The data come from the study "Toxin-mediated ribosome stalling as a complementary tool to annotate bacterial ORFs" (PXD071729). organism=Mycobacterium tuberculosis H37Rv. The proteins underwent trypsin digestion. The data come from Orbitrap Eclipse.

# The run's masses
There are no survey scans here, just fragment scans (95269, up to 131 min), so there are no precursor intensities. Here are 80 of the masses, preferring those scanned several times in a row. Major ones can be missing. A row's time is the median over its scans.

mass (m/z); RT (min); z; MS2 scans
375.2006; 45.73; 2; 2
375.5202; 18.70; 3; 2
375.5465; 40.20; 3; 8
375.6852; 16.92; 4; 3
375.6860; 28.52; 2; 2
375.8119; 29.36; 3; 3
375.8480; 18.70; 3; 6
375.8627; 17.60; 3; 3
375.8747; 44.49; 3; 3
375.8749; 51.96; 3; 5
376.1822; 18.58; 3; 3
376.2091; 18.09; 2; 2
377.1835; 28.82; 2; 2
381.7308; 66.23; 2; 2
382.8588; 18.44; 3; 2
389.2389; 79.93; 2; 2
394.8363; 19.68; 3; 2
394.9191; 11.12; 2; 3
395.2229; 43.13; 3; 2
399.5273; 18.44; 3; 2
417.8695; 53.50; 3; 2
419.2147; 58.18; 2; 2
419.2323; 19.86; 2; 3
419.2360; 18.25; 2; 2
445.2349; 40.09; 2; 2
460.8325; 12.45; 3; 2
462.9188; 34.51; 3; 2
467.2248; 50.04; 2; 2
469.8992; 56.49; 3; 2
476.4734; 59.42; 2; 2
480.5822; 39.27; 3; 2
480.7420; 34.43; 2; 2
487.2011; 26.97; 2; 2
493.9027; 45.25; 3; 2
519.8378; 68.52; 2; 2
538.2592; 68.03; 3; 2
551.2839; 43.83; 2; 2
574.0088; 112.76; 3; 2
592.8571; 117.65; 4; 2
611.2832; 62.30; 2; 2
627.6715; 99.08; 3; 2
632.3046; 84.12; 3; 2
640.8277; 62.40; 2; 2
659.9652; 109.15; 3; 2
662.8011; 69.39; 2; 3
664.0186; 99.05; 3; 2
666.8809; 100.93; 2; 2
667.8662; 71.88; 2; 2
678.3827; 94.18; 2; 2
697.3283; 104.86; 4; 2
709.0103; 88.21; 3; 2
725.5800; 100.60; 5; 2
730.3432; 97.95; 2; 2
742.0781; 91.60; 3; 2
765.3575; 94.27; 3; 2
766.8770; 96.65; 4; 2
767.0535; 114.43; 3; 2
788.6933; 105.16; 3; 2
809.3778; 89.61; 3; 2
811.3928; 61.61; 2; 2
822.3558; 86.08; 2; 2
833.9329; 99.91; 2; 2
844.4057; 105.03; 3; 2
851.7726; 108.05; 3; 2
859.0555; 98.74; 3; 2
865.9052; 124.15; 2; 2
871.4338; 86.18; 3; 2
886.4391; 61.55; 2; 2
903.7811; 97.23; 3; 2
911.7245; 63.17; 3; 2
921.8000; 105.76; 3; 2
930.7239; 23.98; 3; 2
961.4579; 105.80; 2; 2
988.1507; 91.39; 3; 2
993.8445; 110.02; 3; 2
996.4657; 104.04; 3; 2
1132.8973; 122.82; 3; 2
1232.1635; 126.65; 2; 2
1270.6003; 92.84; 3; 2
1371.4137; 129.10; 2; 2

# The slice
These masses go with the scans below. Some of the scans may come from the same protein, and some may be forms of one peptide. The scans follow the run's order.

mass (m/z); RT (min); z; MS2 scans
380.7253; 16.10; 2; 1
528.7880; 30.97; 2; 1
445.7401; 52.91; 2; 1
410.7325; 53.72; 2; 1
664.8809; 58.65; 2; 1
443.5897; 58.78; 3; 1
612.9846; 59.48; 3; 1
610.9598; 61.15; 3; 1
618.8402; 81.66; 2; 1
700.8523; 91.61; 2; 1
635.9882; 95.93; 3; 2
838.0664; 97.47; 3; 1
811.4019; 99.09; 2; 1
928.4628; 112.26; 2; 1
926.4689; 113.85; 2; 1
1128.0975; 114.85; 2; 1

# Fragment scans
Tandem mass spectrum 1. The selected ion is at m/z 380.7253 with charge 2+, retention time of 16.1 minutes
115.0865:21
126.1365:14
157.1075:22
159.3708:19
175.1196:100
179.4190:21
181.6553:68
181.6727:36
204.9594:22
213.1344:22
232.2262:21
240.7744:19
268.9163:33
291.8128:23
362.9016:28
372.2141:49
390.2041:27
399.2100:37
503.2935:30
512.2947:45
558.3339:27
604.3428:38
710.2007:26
Possible sequences:
- RTLSGAR	90%
From: Serine hydroxymethyltransferase 1 (glyA1, P9WGI9)
Interpreted peaks:
mz,ion
175.1196,y1
390.2041,y4
503.2935,y5
604.3428,y6
157.1075,y1-H2O
372.2141,p-NH3 2+

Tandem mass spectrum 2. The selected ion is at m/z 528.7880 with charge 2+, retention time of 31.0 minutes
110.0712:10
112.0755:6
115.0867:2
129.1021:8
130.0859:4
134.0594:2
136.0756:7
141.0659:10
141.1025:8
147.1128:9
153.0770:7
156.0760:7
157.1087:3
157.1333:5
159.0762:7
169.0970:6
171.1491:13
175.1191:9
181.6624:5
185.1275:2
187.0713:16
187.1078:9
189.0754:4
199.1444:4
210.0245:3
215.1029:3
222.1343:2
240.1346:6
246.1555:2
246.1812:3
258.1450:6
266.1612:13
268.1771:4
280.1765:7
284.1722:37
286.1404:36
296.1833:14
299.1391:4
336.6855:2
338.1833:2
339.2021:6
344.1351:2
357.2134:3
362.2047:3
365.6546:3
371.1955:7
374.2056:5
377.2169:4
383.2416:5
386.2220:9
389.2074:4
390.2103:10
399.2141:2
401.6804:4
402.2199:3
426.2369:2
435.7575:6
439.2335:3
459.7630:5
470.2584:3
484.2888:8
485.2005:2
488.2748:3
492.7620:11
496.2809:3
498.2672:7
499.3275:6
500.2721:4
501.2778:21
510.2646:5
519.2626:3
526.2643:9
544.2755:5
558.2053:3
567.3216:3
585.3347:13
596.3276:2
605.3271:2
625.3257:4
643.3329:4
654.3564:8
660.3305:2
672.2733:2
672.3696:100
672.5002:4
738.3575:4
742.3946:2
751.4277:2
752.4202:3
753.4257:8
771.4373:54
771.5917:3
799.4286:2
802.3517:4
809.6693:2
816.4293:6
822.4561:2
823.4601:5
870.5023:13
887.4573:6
Possible sequences:
- ADVVSTTVHK	99%
From: Serine hydroxymethyltransferase 1 (glyA1, P9WGI9)
Interpreted peaks:
mz,ion
147.1128,y1
284.1722,y2
383.2416,y3
484.2888,y4
585.3347,y5
672.3696,y6
336.6855,y6 2+
771.4373,y7
386.2220,y7 2+
870.5023,y8
435.7575,y8 2+
187.0713,b2
286.1404,b3
129.1021,y1-H2O
130.0859,y1-NH3
266.1612,y2-H2O
567.3216,y5-H2O
654.3564,y6-H2O
753.4257,y7-H2O
377.2169,y7-H2O 2+
159.0762,a2
258.1450,a3
169.0970,internal VS-H2O
171.1491,internal VV-CO
187.1078,internal VS
199.1444,internal VV
215.1029,internal DV
338.1833,internal TVH
439.2335,internal TTVH
110.0712,H immonium

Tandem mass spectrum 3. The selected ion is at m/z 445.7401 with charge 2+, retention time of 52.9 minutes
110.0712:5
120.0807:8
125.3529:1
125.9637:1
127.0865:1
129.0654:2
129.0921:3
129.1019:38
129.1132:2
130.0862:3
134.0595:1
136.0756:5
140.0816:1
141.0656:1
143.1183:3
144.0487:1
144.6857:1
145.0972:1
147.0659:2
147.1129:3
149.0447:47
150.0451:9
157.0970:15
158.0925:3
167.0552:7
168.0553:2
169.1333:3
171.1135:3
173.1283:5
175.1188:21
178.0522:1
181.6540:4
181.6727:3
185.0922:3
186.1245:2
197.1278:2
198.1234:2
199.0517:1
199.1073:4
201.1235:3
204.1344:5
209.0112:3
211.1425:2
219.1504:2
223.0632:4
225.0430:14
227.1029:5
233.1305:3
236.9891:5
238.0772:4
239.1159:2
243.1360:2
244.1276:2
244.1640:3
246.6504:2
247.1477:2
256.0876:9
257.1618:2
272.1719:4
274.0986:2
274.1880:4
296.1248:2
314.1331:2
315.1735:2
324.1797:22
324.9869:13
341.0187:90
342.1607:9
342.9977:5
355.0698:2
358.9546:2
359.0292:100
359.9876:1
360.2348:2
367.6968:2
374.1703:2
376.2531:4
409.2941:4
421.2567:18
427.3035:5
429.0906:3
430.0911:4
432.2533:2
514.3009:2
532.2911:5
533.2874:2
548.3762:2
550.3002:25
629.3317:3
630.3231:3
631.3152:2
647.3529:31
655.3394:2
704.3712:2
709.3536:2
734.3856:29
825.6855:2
Possible sequences:
- GVSPEFVR	99%
From: Probable short-chain type dehydrogenase/reductase (Rv1882c, O07749)
Interpreted peaks:
mz,ion
175.1188,y1
274.1880,y2
421.2567,y3
550.3002,y4
647.3529,y5
324.1797,y5 2+
734.3856,y6
367.6968,y6 2+
157.0970,b2
244.1276,b3
158.0925,y1-NH3
257.1618,y2-NH3
532.2911,y4-H2O
630.3231,y5-NH3
315.1735,y5-H2O 2+
129.1019,a2
296.1248,internal SPE-H2O
314.1331,internal SPE
374.1703,internal PEF
120.0807,F immonium
129.1132,R immonium

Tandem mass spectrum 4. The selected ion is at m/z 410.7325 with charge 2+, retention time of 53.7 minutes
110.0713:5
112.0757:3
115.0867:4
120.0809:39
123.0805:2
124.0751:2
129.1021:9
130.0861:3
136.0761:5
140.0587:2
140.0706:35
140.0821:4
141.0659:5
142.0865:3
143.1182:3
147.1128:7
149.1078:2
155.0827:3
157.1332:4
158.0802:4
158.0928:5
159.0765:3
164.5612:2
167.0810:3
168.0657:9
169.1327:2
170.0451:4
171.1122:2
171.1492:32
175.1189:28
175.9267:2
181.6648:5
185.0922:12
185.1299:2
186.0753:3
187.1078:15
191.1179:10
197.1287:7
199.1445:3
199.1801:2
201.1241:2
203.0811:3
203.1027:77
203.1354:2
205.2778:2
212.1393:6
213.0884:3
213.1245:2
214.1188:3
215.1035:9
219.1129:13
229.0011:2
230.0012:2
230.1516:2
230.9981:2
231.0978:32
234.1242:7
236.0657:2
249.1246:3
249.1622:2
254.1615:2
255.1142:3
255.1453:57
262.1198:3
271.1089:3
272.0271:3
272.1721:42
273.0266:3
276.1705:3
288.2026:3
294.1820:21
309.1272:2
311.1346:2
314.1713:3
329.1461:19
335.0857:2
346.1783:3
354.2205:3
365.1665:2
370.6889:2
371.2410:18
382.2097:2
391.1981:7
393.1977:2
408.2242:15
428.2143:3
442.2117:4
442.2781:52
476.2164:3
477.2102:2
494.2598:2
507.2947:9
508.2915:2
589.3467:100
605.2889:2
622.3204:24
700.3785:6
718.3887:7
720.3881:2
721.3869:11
Possible sequences:
- VVDVNFK	99%
From: Probable short-chain type dehydrogenase/reductase (Rv1882c, O07749)
Interpreted peaks:
mz,ion
147.1128,y1
294.1820,y2
408.2242,y3
507.2947,y4
622.3204,y5
721.3869,y6
199.1445,b2
314.1713,b3
129.1021,y1-H2O
130.0861,y1-NH3
276.1705,y2-H2O
391.1981,y3-NH3
605.2889,y5-NH3
171.1492,a2
120.0809,F immonium
Apparently also in the isolation window: TEFAVPR [z=2] - y1 175.1189, b2 231.0978, y2 272.1721, y3 371.2410, y4 442.2781, y5 589.3467, y6 718.3887

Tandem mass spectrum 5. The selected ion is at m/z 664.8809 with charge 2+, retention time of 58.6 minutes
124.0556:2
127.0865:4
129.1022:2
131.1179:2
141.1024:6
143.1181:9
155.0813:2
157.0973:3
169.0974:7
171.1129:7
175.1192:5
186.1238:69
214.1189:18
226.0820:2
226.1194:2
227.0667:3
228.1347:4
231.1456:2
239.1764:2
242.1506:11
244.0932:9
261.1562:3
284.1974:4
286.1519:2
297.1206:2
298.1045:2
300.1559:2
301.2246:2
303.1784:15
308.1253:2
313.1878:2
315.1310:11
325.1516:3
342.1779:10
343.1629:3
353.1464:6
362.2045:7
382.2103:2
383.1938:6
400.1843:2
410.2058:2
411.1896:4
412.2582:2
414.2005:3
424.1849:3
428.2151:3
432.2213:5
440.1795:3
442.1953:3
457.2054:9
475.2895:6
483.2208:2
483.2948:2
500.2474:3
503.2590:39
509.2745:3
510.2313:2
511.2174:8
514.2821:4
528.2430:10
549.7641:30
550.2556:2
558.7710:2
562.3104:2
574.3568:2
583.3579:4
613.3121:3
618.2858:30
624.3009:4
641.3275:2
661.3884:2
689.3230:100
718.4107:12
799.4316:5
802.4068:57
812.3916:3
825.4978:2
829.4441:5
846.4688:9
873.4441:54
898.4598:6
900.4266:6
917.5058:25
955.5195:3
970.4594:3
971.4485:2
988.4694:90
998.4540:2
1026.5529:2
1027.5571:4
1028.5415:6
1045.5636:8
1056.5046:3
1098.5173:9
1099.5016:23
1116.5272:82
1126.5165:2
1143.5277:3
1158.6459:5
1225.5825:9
Possible sequences:
- AVLQAQGSVLTNK	90%
From: Serine hydroxymethyltransferase 1 (glyA1, P9WGI9)
Interpreted peaks:
mz,ion
261.1562,y2
362.2045,y3
475.2895,y4
574.3568,y5
661.3884,y6
718.4107,y7
846.4688,y8
917.5058,y9
1045.5636,y10
1158.6459,y11
171.1129,b2
284.1974,b3
412.2582,b4
483.2948,b5
129.1022,y1-H2O
829.4441,y8-NH3
1027.5571,y10-H2O
1028.5415,y10-NH3
514.2821,y10-H2O 2+
143.1181,a2
Apparently also in the isolation window: NVQDAIADAEQR [z=2] - y1 175.1192, b2 214.1189, y2 303.1784, b3 342.1779, y3 432.2213, b4 457.2054, y4 503.2590, b5 528.2430, y5 618.2858, b6 641.3275, y6 689.3230, y7 802.4068, y8 873.4441, y9 988.4694, y10 1116.5272

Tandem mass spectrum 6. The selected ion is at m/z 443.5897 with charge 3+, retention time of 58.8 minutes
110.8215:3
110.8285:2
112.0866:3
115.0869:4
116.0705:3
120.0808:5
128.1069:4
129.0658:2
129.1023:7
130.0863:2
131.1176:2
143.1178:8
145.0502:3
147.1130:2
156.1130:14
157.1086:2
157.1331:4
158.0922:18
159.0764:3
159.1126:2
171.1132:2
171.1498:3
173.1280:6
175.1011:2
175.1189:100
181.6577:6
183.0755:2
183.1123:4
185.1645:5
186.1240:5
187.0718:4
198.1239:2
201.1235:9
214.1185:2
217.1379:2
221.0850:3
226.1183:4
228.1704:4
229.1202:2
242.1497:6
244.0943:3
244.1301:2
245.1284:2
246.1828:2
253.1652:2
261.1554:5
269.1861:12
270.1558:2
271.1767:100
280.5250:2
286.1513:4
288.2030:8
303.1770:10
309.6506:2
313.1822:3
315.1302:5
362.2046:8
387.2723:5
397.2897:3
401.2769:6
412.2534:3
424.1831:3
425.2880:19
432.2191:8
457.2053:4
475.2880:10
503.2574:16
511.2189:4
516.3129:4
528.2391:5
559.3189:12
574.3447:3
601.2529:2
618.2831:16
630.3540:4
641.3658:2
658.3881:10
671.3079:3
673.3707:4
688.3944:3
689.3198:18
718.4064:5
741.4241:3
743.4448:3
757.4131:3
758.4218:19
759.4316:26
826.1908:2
The same neutral mass as scan 5, in a different charge state and at about the same time. Shared peaks include that scan's b2, b4, y2, y3, y4, y5 and y7.
Possible sequences:
- AVLQAQGSVLTNK	90%
From: Serine hydroxymethyltransferase 1 (glyA1, P9WGI9)
Interpreted peaks:
mz,ion
147.1130,y1
261.1554,y2
362.2046,y3
475.2880,y4
574.3447,y5
718.4064,y7
171.1132,b2
412.2534,b4
129.1023,y1-H2O
130.0863,y1-NH3
244.1301,y2-NH3
143.1178,a2
Apparently also in the isolation window: NVQDAIADAEQR [z=3] - y1 175.1189, b2 214.1185, y2 303.1770, y3 432.2191, b4 457.2053, y4 503.2574, b5 528.2391, y5 618.2831, y6 689.3198

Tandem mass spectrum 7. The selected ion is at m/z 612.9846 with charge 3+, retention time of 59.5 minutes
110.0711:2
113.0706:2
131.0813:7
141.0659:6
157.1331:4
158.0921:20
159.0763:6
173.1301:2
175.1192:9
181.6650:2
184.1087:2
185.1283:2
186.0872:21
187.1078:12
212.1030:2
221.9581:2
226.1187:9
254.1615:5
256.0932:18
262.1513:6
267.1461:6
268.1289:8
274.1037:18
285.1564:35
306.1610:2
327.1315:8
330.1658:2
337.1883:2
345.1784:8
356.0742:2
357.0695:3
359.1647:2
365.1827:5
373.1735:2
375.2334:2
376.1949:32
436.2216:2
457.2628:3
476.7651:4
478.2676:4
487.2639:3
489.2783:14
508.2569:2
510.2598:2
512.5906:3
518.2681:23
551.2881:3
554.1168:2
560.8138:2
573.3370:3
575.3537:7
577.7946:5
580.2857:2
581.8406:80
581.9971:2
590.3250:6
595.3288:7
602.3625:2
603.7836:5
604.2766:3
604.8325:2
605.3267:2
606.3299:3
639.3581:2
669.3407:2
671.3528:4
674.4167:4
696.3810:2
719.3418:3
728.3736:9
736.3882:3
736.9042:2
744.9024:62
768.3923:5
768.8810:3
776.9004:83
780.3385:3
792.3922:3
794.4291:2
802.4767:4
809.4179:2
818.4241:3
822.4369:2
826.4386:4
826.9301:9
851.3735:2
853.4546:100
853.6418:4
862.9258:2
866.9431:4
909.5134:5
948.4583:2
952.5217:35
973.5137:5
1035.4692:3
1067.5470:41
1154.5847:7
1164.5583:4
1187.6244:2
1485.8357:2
Possible sequences:
- NAVPNDPRPPM[Oxidation]VTSGLR	90%
From: Serine hydroxymethyltransferase 1 (glyA1, P9WGI9)
Interpreted peaks:
mz,ion
175.1192,y1
973.5137,y9
487.2639,y9 2+
671.3528,y12 2+
728.3736,y13 2+
776.9004,y14 2+
518.2681,y14 3+
826.4386,y15 2+
551.2881,y15 3+
186.0872,b2
285.1564,b3
909.5134,y9-CH4SO
604.8325,y11-H2O 2+
605.3267,y11-NH3 2+
744.9024,y14-CH4SO 2+
768.3923,y14-NH3 2+
267.1461,b3-H2O
268.1289,b3-NH3
365.1827,b4-NH3
158.0921,a2
327.1315,internal PND
345.1784,internal VTSG
580.2857,internal PNDPR

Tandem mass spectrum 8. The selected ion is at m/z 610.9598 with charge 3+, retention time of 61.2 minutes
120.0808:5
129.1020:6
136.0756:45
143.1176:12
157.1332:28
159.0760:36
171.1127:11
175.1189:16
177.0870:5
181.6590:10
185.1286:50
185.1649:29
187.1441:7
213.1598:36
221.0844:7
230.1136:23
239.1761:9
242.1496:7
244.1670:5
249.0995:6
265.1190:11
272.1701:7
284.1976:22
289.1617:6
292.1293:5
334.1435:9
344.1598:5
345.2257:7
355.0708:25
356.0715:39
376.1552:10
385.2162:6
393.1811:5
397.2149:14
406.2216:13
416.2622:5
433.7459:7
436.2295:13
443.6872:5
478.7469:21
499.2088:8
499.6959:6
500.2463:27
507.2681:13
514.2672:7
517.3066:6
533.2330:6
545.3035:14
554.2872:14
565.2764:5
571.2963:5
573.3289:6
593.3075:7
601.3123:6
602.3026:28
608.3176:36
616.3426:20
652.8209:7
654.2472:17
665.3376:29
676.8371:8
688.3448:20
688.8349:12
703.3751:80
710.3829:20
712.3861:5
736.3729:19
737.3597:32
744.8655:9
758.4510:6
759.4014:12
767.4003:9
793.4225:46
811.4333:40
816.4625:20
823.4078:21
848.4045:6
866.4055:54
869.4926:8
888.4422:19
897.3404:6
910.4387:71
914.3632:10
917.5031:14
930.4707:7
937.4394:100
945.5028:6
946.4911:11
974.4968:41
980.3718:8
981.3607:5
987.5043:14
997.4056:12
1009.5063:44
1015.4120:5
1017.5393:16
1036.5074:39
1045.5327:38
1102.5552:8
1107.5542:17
Possible sequences:
- QHSDEGPYTISAEQIR	99%
From: Probable short-chain type dehydrogenase/reductase (Rv1882c, O07749)
Interpreted peaks:
mz,ion
175.1189,y1
416.2622,y3
545.3035,y4
616.3426,y5
703.3751,y6
816.4625,y7
917.5031,y8
654.2472,b6
376.1552,b7 2+
914.3632,b8
1015.4120,b9
249.0995,b2-NH3
897.3404,b8-NH3
997.4056,b9-H2O
499.2088,b9-H2O 2+
499.6959,b9-NH3 2+
136.0756,Y immonium
Apparently also in the isolation window: IAVAEETAFNR [z=2] - b2 185.1286, b3 284.1976, y2 289.1617, y3 436.2295, y4 507.2681, y5 608.3176, y6 737.3597, y7 866.4055, y8 937.4394, y9 1036.5074

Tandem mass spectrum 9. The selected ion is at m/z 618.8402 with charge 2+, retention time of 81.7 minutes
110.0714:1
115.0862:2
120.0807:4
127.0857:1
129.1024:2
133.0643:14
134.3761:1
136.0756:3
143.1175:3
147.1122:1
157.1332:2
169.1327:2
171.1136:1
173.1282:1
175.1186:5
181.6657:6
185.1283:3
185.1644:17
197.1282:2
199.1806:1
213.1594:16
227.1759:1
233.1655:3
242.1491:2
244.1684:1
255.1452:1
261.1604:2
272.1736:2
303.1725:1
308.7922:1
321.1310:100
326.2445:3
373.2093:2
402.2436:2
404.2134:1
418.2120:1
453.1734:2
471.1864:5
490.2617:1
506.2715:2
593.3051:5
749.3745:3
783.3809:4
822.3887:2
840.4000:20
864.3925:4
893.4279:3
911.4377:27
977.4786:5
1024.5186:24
Possible sequences:
- VIIAGW[Trp->Kynurenin]SAYPR	90%
From: Serine hydroxymethyltransferase 1 (glyA1, P9WGI9)
Interpreted peaks:
mz,ion
175.1186,y1
272.1736,y2
506.2715,y4
593.3051,y5
783.3809,y6
840.4000,y7
911.4377,y8
1024.5186,y9
213.1594,b2
326.2445,b3
255.1452,y2-NH3
418.2120,y3-NH3
822.3887,y7-H2O
893.4279,y8-H2O
185.1644,a2
157.1332,internal IA-CO
185.1283,internal IA
199.1806,internal II-CO
227.1759,internal II
242.1491,internal IAG
136.0756,Y immonium

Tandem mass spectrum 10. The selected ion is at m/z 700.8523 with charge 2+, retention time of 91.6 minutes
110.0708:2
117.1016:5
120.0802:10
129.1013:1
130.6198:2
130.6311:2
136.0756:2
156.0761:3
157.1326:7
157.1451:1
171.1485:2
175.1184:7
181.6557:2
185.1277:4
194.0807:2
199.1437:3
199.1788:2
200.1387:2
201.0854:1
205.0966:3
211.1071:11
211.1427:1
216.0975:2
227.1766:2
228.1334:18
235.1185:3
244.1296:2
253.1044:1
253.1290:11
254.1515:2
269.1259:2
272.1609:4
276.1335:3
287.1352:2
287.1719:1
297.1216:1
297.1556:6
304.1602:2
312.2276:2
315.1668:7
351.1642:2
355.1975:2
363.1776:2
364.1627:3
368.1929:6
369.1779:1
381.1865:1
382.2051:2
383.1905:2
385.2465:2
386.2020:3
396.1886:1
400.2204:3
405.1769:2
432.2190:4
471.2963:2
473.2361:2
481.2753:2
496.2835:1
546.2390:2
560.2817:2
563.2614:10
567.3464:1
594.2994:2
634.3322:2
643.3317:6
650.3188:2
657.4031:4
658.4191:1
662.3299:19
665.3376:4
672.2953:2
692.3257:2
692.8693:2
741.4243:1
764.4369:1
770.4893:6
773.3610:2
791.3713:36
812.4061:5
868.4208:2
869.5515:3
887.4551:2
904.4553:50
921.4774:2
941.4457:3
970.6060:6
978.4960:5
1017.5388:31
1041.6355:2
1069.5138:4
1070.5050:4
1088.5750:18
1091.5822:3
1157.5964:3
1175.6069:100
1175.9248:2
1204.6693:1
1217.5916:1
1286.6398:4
Possible sequences:
- ALFGAEFANVQPH	90%
From: Serine hydroxymethyltransferase 1 (glyA1, P9WGI9)
Interpreted peaks:
mz,ion
156.0761,y1
253.1290,y2
381.1865,y3
594.2994,y5
665.3376,y6
812.4061,y7
941.4457,y8
1069.5138,y10
185.1277,b2
235.1185,y2-H2O
363.1776,y3-H2O
364.1627,y3-NH3
157.1326,a2
110.0708,H immonium
120.0802,F immonium

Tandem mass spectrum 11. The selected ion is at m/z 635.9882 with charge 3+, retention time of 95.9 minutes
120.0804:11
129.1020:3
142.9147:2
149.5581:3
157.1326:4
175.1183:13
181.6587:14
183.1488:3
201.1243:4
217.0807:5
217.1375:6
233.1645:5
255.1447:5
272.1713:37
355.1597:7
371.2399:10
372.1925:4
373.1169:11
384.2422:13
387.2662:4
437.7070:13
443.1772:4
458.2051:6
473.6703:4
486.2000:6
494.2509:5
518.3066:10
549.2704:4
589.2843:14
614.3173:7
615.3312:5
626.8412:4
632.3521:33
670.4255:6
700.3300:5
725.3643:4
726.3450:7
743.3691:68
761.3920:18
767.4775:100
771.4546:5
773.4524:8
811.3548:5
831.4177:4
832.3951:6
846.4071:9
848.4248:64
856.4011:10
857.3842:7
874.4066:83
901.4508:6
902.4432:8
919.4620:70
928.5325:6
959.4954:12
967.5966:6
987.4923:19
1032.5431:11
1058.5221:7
Possible sequences:
- QRDTLEMIASENFVPR	99%
From: Serine hydroxymethyltransferase 1 (glyA1, P9WGI9)
Interpreted peaks:
mz,ion
175.1183,y1
272.1713,y2
371.2399,y3
518.3066,y4
632.3521,y5
761.3920,y6
848.4248,y7
919.4620,y8
1032.5431,y9
614.3173,b5
743.3691,b6
372.1925,b6 2+
874.4066,b7
437.7070,b7 2+
987.4923,b8
494.2509,b8 2+
1058.5221,b9
255.1447,y2-NH3
615.3312,y5-NH3
901.4508,y8-H2O
902.4432,y8-NH3
725.3643,b6-H2O
726.3450,b6-NH3
856.4011,b7-H2O
857.3842,b7-NH3
846.4071,a7
959.4954,a8
217.0807,internal DT
120.0804,F immonium

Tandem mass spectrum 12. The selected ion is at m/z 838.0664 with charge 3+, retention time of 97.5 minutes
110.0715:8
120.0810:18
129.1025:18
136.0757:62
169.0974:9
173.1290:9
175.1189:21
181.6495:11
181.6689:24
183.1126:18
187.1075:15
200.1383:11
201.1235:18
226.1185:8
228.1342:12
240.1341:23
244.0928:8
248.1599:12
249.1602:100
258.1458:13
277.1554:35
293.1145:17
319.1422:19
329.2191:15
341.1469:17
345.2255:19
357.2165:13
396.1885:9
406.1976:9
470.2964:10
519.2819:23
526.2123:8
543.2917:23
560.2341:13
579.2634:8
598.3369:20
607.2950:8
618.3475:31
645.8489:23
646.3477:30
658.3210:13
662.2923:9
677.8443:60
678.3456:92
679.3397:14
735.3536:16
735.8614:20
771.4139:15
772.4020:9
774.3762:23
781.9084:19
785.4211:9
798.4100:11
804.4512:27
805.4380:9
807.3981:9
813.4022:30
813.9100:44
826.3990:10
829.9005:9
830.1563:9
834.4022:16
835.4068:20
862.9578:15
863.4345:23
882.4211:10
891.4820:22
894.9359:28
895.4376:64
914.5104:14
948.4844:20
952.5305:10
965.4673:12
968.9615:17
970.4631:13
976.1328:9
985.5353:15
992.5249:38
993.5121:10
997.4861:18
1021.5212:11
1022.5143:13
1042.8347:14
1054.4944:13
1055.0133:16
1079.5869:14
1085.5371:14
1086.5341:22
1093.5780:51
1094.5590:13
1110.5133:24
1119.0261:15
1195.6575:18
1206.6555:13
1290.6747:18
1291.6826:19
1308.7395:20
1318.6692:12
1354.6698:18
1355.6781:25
Possible sequences:
- LYENGFYGVDPATHLIDM[Oxidation]DAVR	99%
From: Serine hydroxymethyltransferase 1 (glyA1, P9WGI9)
Interpreted peaks:
mz,ion
175.1189,y1
345.2255,y3
835.4068,y7
948.4844,y8
1085.5371,y9
1354.6698,y12
677.8443,y12 2+
735.3536,y13 2+
813.4022,y15 2+
894.9359,y16 2+
277.1554,b2
406.1976,b3
543.2917,y5-CH4SO
658.3210,y6-CH4SO
1290.6747,y12-CH4SO
645.8489,y12-CH4SO 2+
560.2341,b5-NH3
249.1602,a2
319.1422,internal NGF
110.0715,H immonium
120.0810,F immonium
136.0757,Y immonium
646.3477,y12-CH4SO 2+ M+1
678.3456,y12 2+ M+1
735.8614,y13 2+ M+1
813.9100,y15 2+ M+1
1291.6826,y12-CH4SO M+1
1355.6781,y12 M+1
Apparently also in the isolation window: VSAVLQDSKPVAILTTSSVVGDVTK [z=3] - b2 187.1075, y2 248.1599, b3 258.1458, b4 357.2165, b5 470.2964, y5 519.2819, y6 618.3475, y8 804.4512, y9 891.4820, y10 992.5249, y11 1093.5780, y12 1206.6555

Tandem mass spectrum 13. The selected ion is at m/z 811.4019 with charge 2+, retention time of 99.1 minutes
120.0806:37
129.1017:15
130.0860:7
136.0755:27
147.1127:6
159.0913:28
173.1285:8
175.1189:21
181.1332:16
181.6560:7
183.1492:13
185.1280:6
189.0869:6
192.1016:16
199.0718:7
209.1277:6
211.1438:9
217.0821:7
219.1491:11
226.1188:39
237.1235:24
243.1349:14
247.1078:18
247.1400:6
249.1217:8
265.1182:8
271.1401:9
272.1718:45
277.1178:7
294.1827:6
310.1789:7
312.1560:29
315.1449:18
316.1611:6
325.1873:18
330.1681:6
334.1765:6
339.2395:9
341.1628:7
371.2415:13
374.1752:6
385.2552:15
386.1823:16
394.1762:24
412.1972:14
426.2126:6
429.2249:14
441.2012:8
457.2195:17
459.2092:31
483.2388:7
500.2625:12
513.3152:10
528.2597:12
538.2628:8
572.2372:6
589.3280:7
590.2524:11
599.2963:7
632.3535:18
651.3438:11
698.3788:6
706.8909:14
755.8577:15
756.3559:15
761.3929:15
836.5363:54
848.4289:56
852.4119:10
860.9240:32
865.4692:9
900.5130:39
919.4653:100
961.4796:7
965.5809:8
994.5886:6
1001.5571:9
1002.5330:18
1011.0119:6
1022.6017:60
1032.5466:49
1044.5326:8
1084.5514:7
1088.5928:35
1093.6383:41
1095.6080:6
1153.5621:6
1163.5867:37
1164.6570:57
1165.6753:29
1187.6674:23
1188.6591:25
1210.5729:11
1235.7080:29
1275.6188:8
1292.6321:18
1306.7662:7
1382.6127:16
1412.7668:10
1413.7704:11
Compared with scan 11, this peptide measures about 284.15 Da lighter. The peaks in common include that scan's y1, y2, y3, y5, y6, y7, y8 and y9. Moved by the same mass: that scan's b5 to 330.1681 (b3 here), b6 to 459.2092 (b4 here), b7 to 590.2524 (b5 here).
Possible sequences:
- DTLEMIASENFVPR	99%
From: Serine hydroxymethyltransferase 1 (glyA1, P9WGI9)
Interpreted peaks:
mz,ion
175.1189,y1
272.1718,y2
371.2415,y3
632.3535,y5
761.3929,y6
848.4289,y7
919.4653,y8
1032.5466,y9
1163.5867,y10
1292.6321,y11
217.0821,b2
330.1681,b3
459.2092,b4
590.2524,b5
1275.6188,y11-NH3
199.0718,b2-H2O
312.1560,b3-H2O
441.2012,b4-H2O
572.2372,b5-H2O
756.3559,b7-H2O
189.0869,a2
374.1752,internal LEM
120.0806,F immonium

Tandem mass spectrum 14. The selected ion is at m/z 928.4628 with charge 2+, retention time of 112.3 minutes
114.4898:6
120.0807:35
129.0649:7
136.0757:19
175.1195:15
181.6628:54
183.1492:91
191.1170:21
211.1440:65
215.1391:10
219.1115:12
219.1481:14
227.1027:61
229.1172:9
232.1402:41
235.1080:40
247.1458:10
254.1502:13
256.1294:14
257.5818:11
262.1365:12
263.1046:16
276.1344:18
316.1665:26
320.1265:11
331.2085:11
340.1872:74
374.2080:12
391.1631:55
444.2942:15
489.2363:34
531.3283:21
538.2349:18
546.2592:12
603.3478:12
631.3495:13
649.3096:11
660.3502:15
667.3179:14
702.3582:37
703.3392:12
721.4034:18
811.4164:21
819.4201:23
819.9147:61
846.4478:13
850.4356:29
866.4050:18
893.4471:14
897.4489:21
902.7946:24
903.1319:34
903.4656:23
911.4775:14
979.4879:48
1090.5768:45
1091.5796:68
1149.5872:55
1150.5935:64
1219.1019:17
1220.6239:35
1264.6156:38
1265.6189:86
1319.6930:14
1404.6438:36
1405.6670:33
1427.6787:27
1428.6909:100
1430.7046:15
Possible sequences:
- AFPLYDGLEEW[Trp->Kynurenin]SLVGR	90%
From: Serine hydroxymethyltransferase 1 (glyA1, P9WGI9)
Interpreted peaks:
mz,ion
175.1195,y1
232.1402,y2
331.2085,y3
444.2942,y4
531.3283,y5
721.4034,y6
850.4356,y7
979.4879,y8
1149.5872,y10
1264.6156,y11
1427.6787,y12
819.4201,y14 2+
219.1115,b2
316.1665,b3
191.1170,a2
374.2080,internal PLY
489.2363,internal PLYD
546.2592,internal PLYDG
120.0807,F immonium
136.0757,Y immonium
1150.5935,y10 M+1

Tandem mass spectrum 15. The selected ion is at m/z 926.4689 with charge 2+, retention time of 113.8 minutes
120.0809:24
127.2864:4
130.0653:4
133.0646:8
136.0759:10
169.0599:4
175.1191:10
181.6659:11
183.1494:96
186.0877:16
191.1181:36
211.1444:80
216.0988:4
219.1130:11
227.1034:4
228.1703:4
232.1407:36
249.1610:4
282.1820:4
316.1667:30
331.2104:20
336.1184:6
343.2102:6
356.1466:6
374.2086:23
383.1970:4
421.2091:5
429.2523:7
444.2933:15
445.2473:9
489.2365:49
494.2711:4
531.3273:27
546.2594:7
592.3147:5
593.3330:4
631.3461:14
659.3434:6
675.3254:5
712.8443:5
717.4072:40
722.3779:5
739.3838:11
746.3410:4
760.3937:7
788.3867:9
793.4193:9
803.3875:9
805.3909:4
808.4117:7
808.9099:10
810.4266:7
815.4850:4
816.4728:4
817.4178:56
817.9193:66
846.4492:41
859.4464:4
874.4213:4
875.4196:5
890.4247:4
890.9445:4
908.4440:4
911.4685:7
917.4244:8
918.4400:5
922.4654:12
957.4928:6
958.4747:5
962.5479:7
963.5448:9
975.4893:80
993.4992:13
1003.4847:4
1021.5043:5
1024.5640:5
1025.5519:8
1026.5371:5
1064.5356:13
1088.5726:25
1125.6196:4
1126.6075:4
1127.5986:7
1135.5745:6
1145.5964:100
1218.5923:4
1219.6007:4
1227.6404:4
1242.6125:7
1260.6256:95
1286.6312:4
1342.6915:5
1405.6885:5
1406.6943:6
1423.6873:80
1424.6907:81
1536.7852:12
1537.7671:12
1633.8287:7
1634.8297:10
Against scan 14, this peptide measures about 3.99 Da lighter. The peaks in common include that scan's b2, b3, y1, y2, y3, y4 and y5. Moved by the same mass: scan 14's y6 to 717.4072, y7 to 846.4492, y8 to 975.4893, y10 to 1145.5964, y11 to 1260.6256.
Possible sequences:
- AFPLYDGLEEWSLVGR	99%
From: Serine hydroxymethyltransferase 1 (glyA1, P9WGI9)
Interpreted peaks:
mz,ion
175.1191,y1
232.1407,y2
331.2104,y3
444.2933,y4
531.3273,y5
717.4072,y6
846.4492,y7
975.4893,y8
1088.5726,y9
1145.5964,y10
1260.6256,y11
1423.6873,y12
1536.7852,y13
1633.8287,y14
817.4178,y14 2+
890.9445,y15 2+
219.1130,b2
316.1667,b3
429.2523,b4
592.3147,b5
958.4747,y8-NH3
1127.5986,y10-H2O
1242.6125,y11-H2O
1405.6885,y12-H2O
808.4117,y14-H2O 2+
808.9099,y14-NH3 2+
859.4464,b8-H2O
191.1181,a2
183.1494,internal PL-CO
211.1444,internal PL
336.1184,internal YDG
374.2086,internal PLY
489.2365,internal PLYD
546.2594,internal PLYDG
659.3434,internal PLYDGL
120.0809,F immonium
136.0759,Y immonium
817.9193,y14 2+ M+1
1406.6943,y12-H2O M+1
1424.6907,y12 M+1
1634.8297,y14 M+1
Apparently also in the isolation window: ANVPASLVEYVIM[Oxidation]GQVLTAGAGQM[Oxidation]PAR [z=3] - b2 186.0877, y3 343.2102, y6 675.3254, y8 803.3875, y9 874.4213

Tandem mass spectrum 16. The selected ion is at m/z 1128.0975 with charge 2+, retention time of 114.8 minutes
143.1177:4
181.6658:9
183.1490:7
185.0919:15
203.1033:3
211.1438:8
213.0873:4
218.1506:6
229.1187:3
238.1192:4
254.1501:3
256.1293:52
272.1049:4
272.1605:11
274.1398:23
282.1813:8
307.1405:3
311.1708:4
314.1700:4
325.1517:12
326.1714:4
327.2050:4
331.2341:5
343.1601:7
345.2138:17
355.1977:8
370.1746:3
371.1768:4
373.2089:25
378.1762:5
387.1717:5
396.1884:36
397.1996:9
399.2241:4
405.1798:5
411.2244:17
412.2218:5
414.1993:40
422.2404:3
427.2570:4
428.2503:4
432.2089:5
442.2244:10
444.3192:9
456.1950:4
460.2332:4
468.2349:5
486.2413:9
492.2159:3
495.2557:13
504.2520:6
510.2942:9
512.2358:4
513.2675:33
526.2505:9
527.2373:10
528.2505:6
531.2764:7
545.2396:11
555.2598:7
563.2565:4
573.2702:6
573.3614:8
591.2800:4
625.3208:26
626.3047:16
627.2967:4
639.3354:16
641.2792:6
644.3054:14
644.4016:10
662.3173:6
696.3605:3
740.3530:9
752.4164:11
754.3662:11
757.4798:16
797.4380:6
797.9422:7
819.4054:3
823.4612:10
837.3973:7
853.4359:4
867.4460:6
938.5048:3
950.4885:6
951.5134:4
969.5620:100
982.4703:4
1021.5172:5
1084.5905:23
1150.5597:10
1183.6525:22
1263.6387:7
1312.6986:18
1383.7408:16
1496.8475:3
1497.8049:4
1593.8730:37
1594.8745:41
Possible sequences:
- TTAVMSAPLAEVDPDIAELLAK	99%
From: Serine hydroxymethyltransferase 1 (glyA1, P9WGI9)
Interpreted peaks:
mz,ion
218.1506,y2
331.2341,y3
444.3192,y4
573.3614,y5
644.4016,y6
757.4798,y7
969.5620,y9
1084.5905,y10
1183.6525,y11
1312.6986,y12
1383.7408,y13
1593.8730,y15
797.4380,y15 2+
203.1033,b2
274.1398,b3
373.2089,b4
504.2520,b5
591.2800,b6
662.3173,b7
185.0919,b2-H2O
256.1293,b3-H2O
355.1977,b4-H2O
486.2413,b5-H2O
573.2702,b6-H2O
644.3054,b7-H2O
345.2138,a4
183.1490,internal PL-CO
211.1438,internal PL
213.0873,internal DP
229.1187,internal EV
254.1501,internal TAV-H2O
272.1605,internal TAV
282.1813,internal APL
314.1700,internal LAE
326.1714,internal PDI
387.1717,internal MSAP
411.2244,internal PLAE
427.2570,internal IAEL
510.2942,internal PLAEV
526.2505,internal PDIAE
625.3208,internal PLAEVD
639.3354,internal PDIAEL
797.9422,y15 2+ M+1
1594.8745,y15 M+1

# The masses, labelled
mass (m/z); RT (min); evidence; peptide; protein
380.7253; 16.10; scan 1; RTLSGAR; glyA1
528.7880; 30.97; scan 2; ADVVSTTVHK; glyA1
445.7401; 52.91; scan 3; GVSPEFVR; Probable short-chain type dehydrogenase/reductase (O07749)
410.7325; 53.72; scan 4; VVDVNFK; Probable short-chain type dehydrogenase/reductase (O07749)
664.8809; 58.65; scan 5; AVLQAQGSVLTNK; glyA1
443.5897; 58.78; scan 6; AVLQAQGSVLTNK; glyA1
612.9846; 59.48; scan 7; NAVPNDPRPPM[Oxidation]VTSGLR; glyA1
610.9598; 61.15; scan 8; QHSDEGPYTISAEQIR; Probable short-chain type dehydrogenase/reductase (O07749)
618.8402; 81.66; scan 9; VIIAGW[Trp->Kynurenin]SAYPR; glyA1
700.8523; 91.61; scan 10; ALFGAEFANVQPH; glyA1
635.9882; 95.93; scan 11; QRDTLEMIASENFVPR; glyA1
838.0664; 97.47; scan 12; LYENGFYGVDPATHLIDM[Oxidation]DAVR; glyA1
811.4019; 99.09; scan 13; DTLEMIASENFVPR; glyA1
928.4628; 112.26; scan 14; AFPLYDGLEEW[Trp->Kynurenin]SLVGR; glyA1
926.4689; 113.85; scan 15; AFPLYDGLEEWSLVGR; glyA1
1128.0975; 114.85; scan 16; TTAVMSAPLAEVDPDIAELLAK; glyA1

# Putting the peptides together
- Scans 1, 2, 5, 6, 7, 9, 10, 11, 12, 13, 14, 15 and 16: 11 peptides of Serine hydroxymethyltransferase 1 (glyA1, P9WGI9). These scans cover residues 9-30, 35-63, 93-105, 148-169, 179-189, 230-239, 297-303, 359-375 and 423-438 of its 438 residues.
- Scans 3, 4 and 8: 3 peptides of Probable short-chain type dehydrogenase/reductase (Rv1882c, O07749). These scans cover residues 105-111, 193-208 and 255-262 of its 277 residues.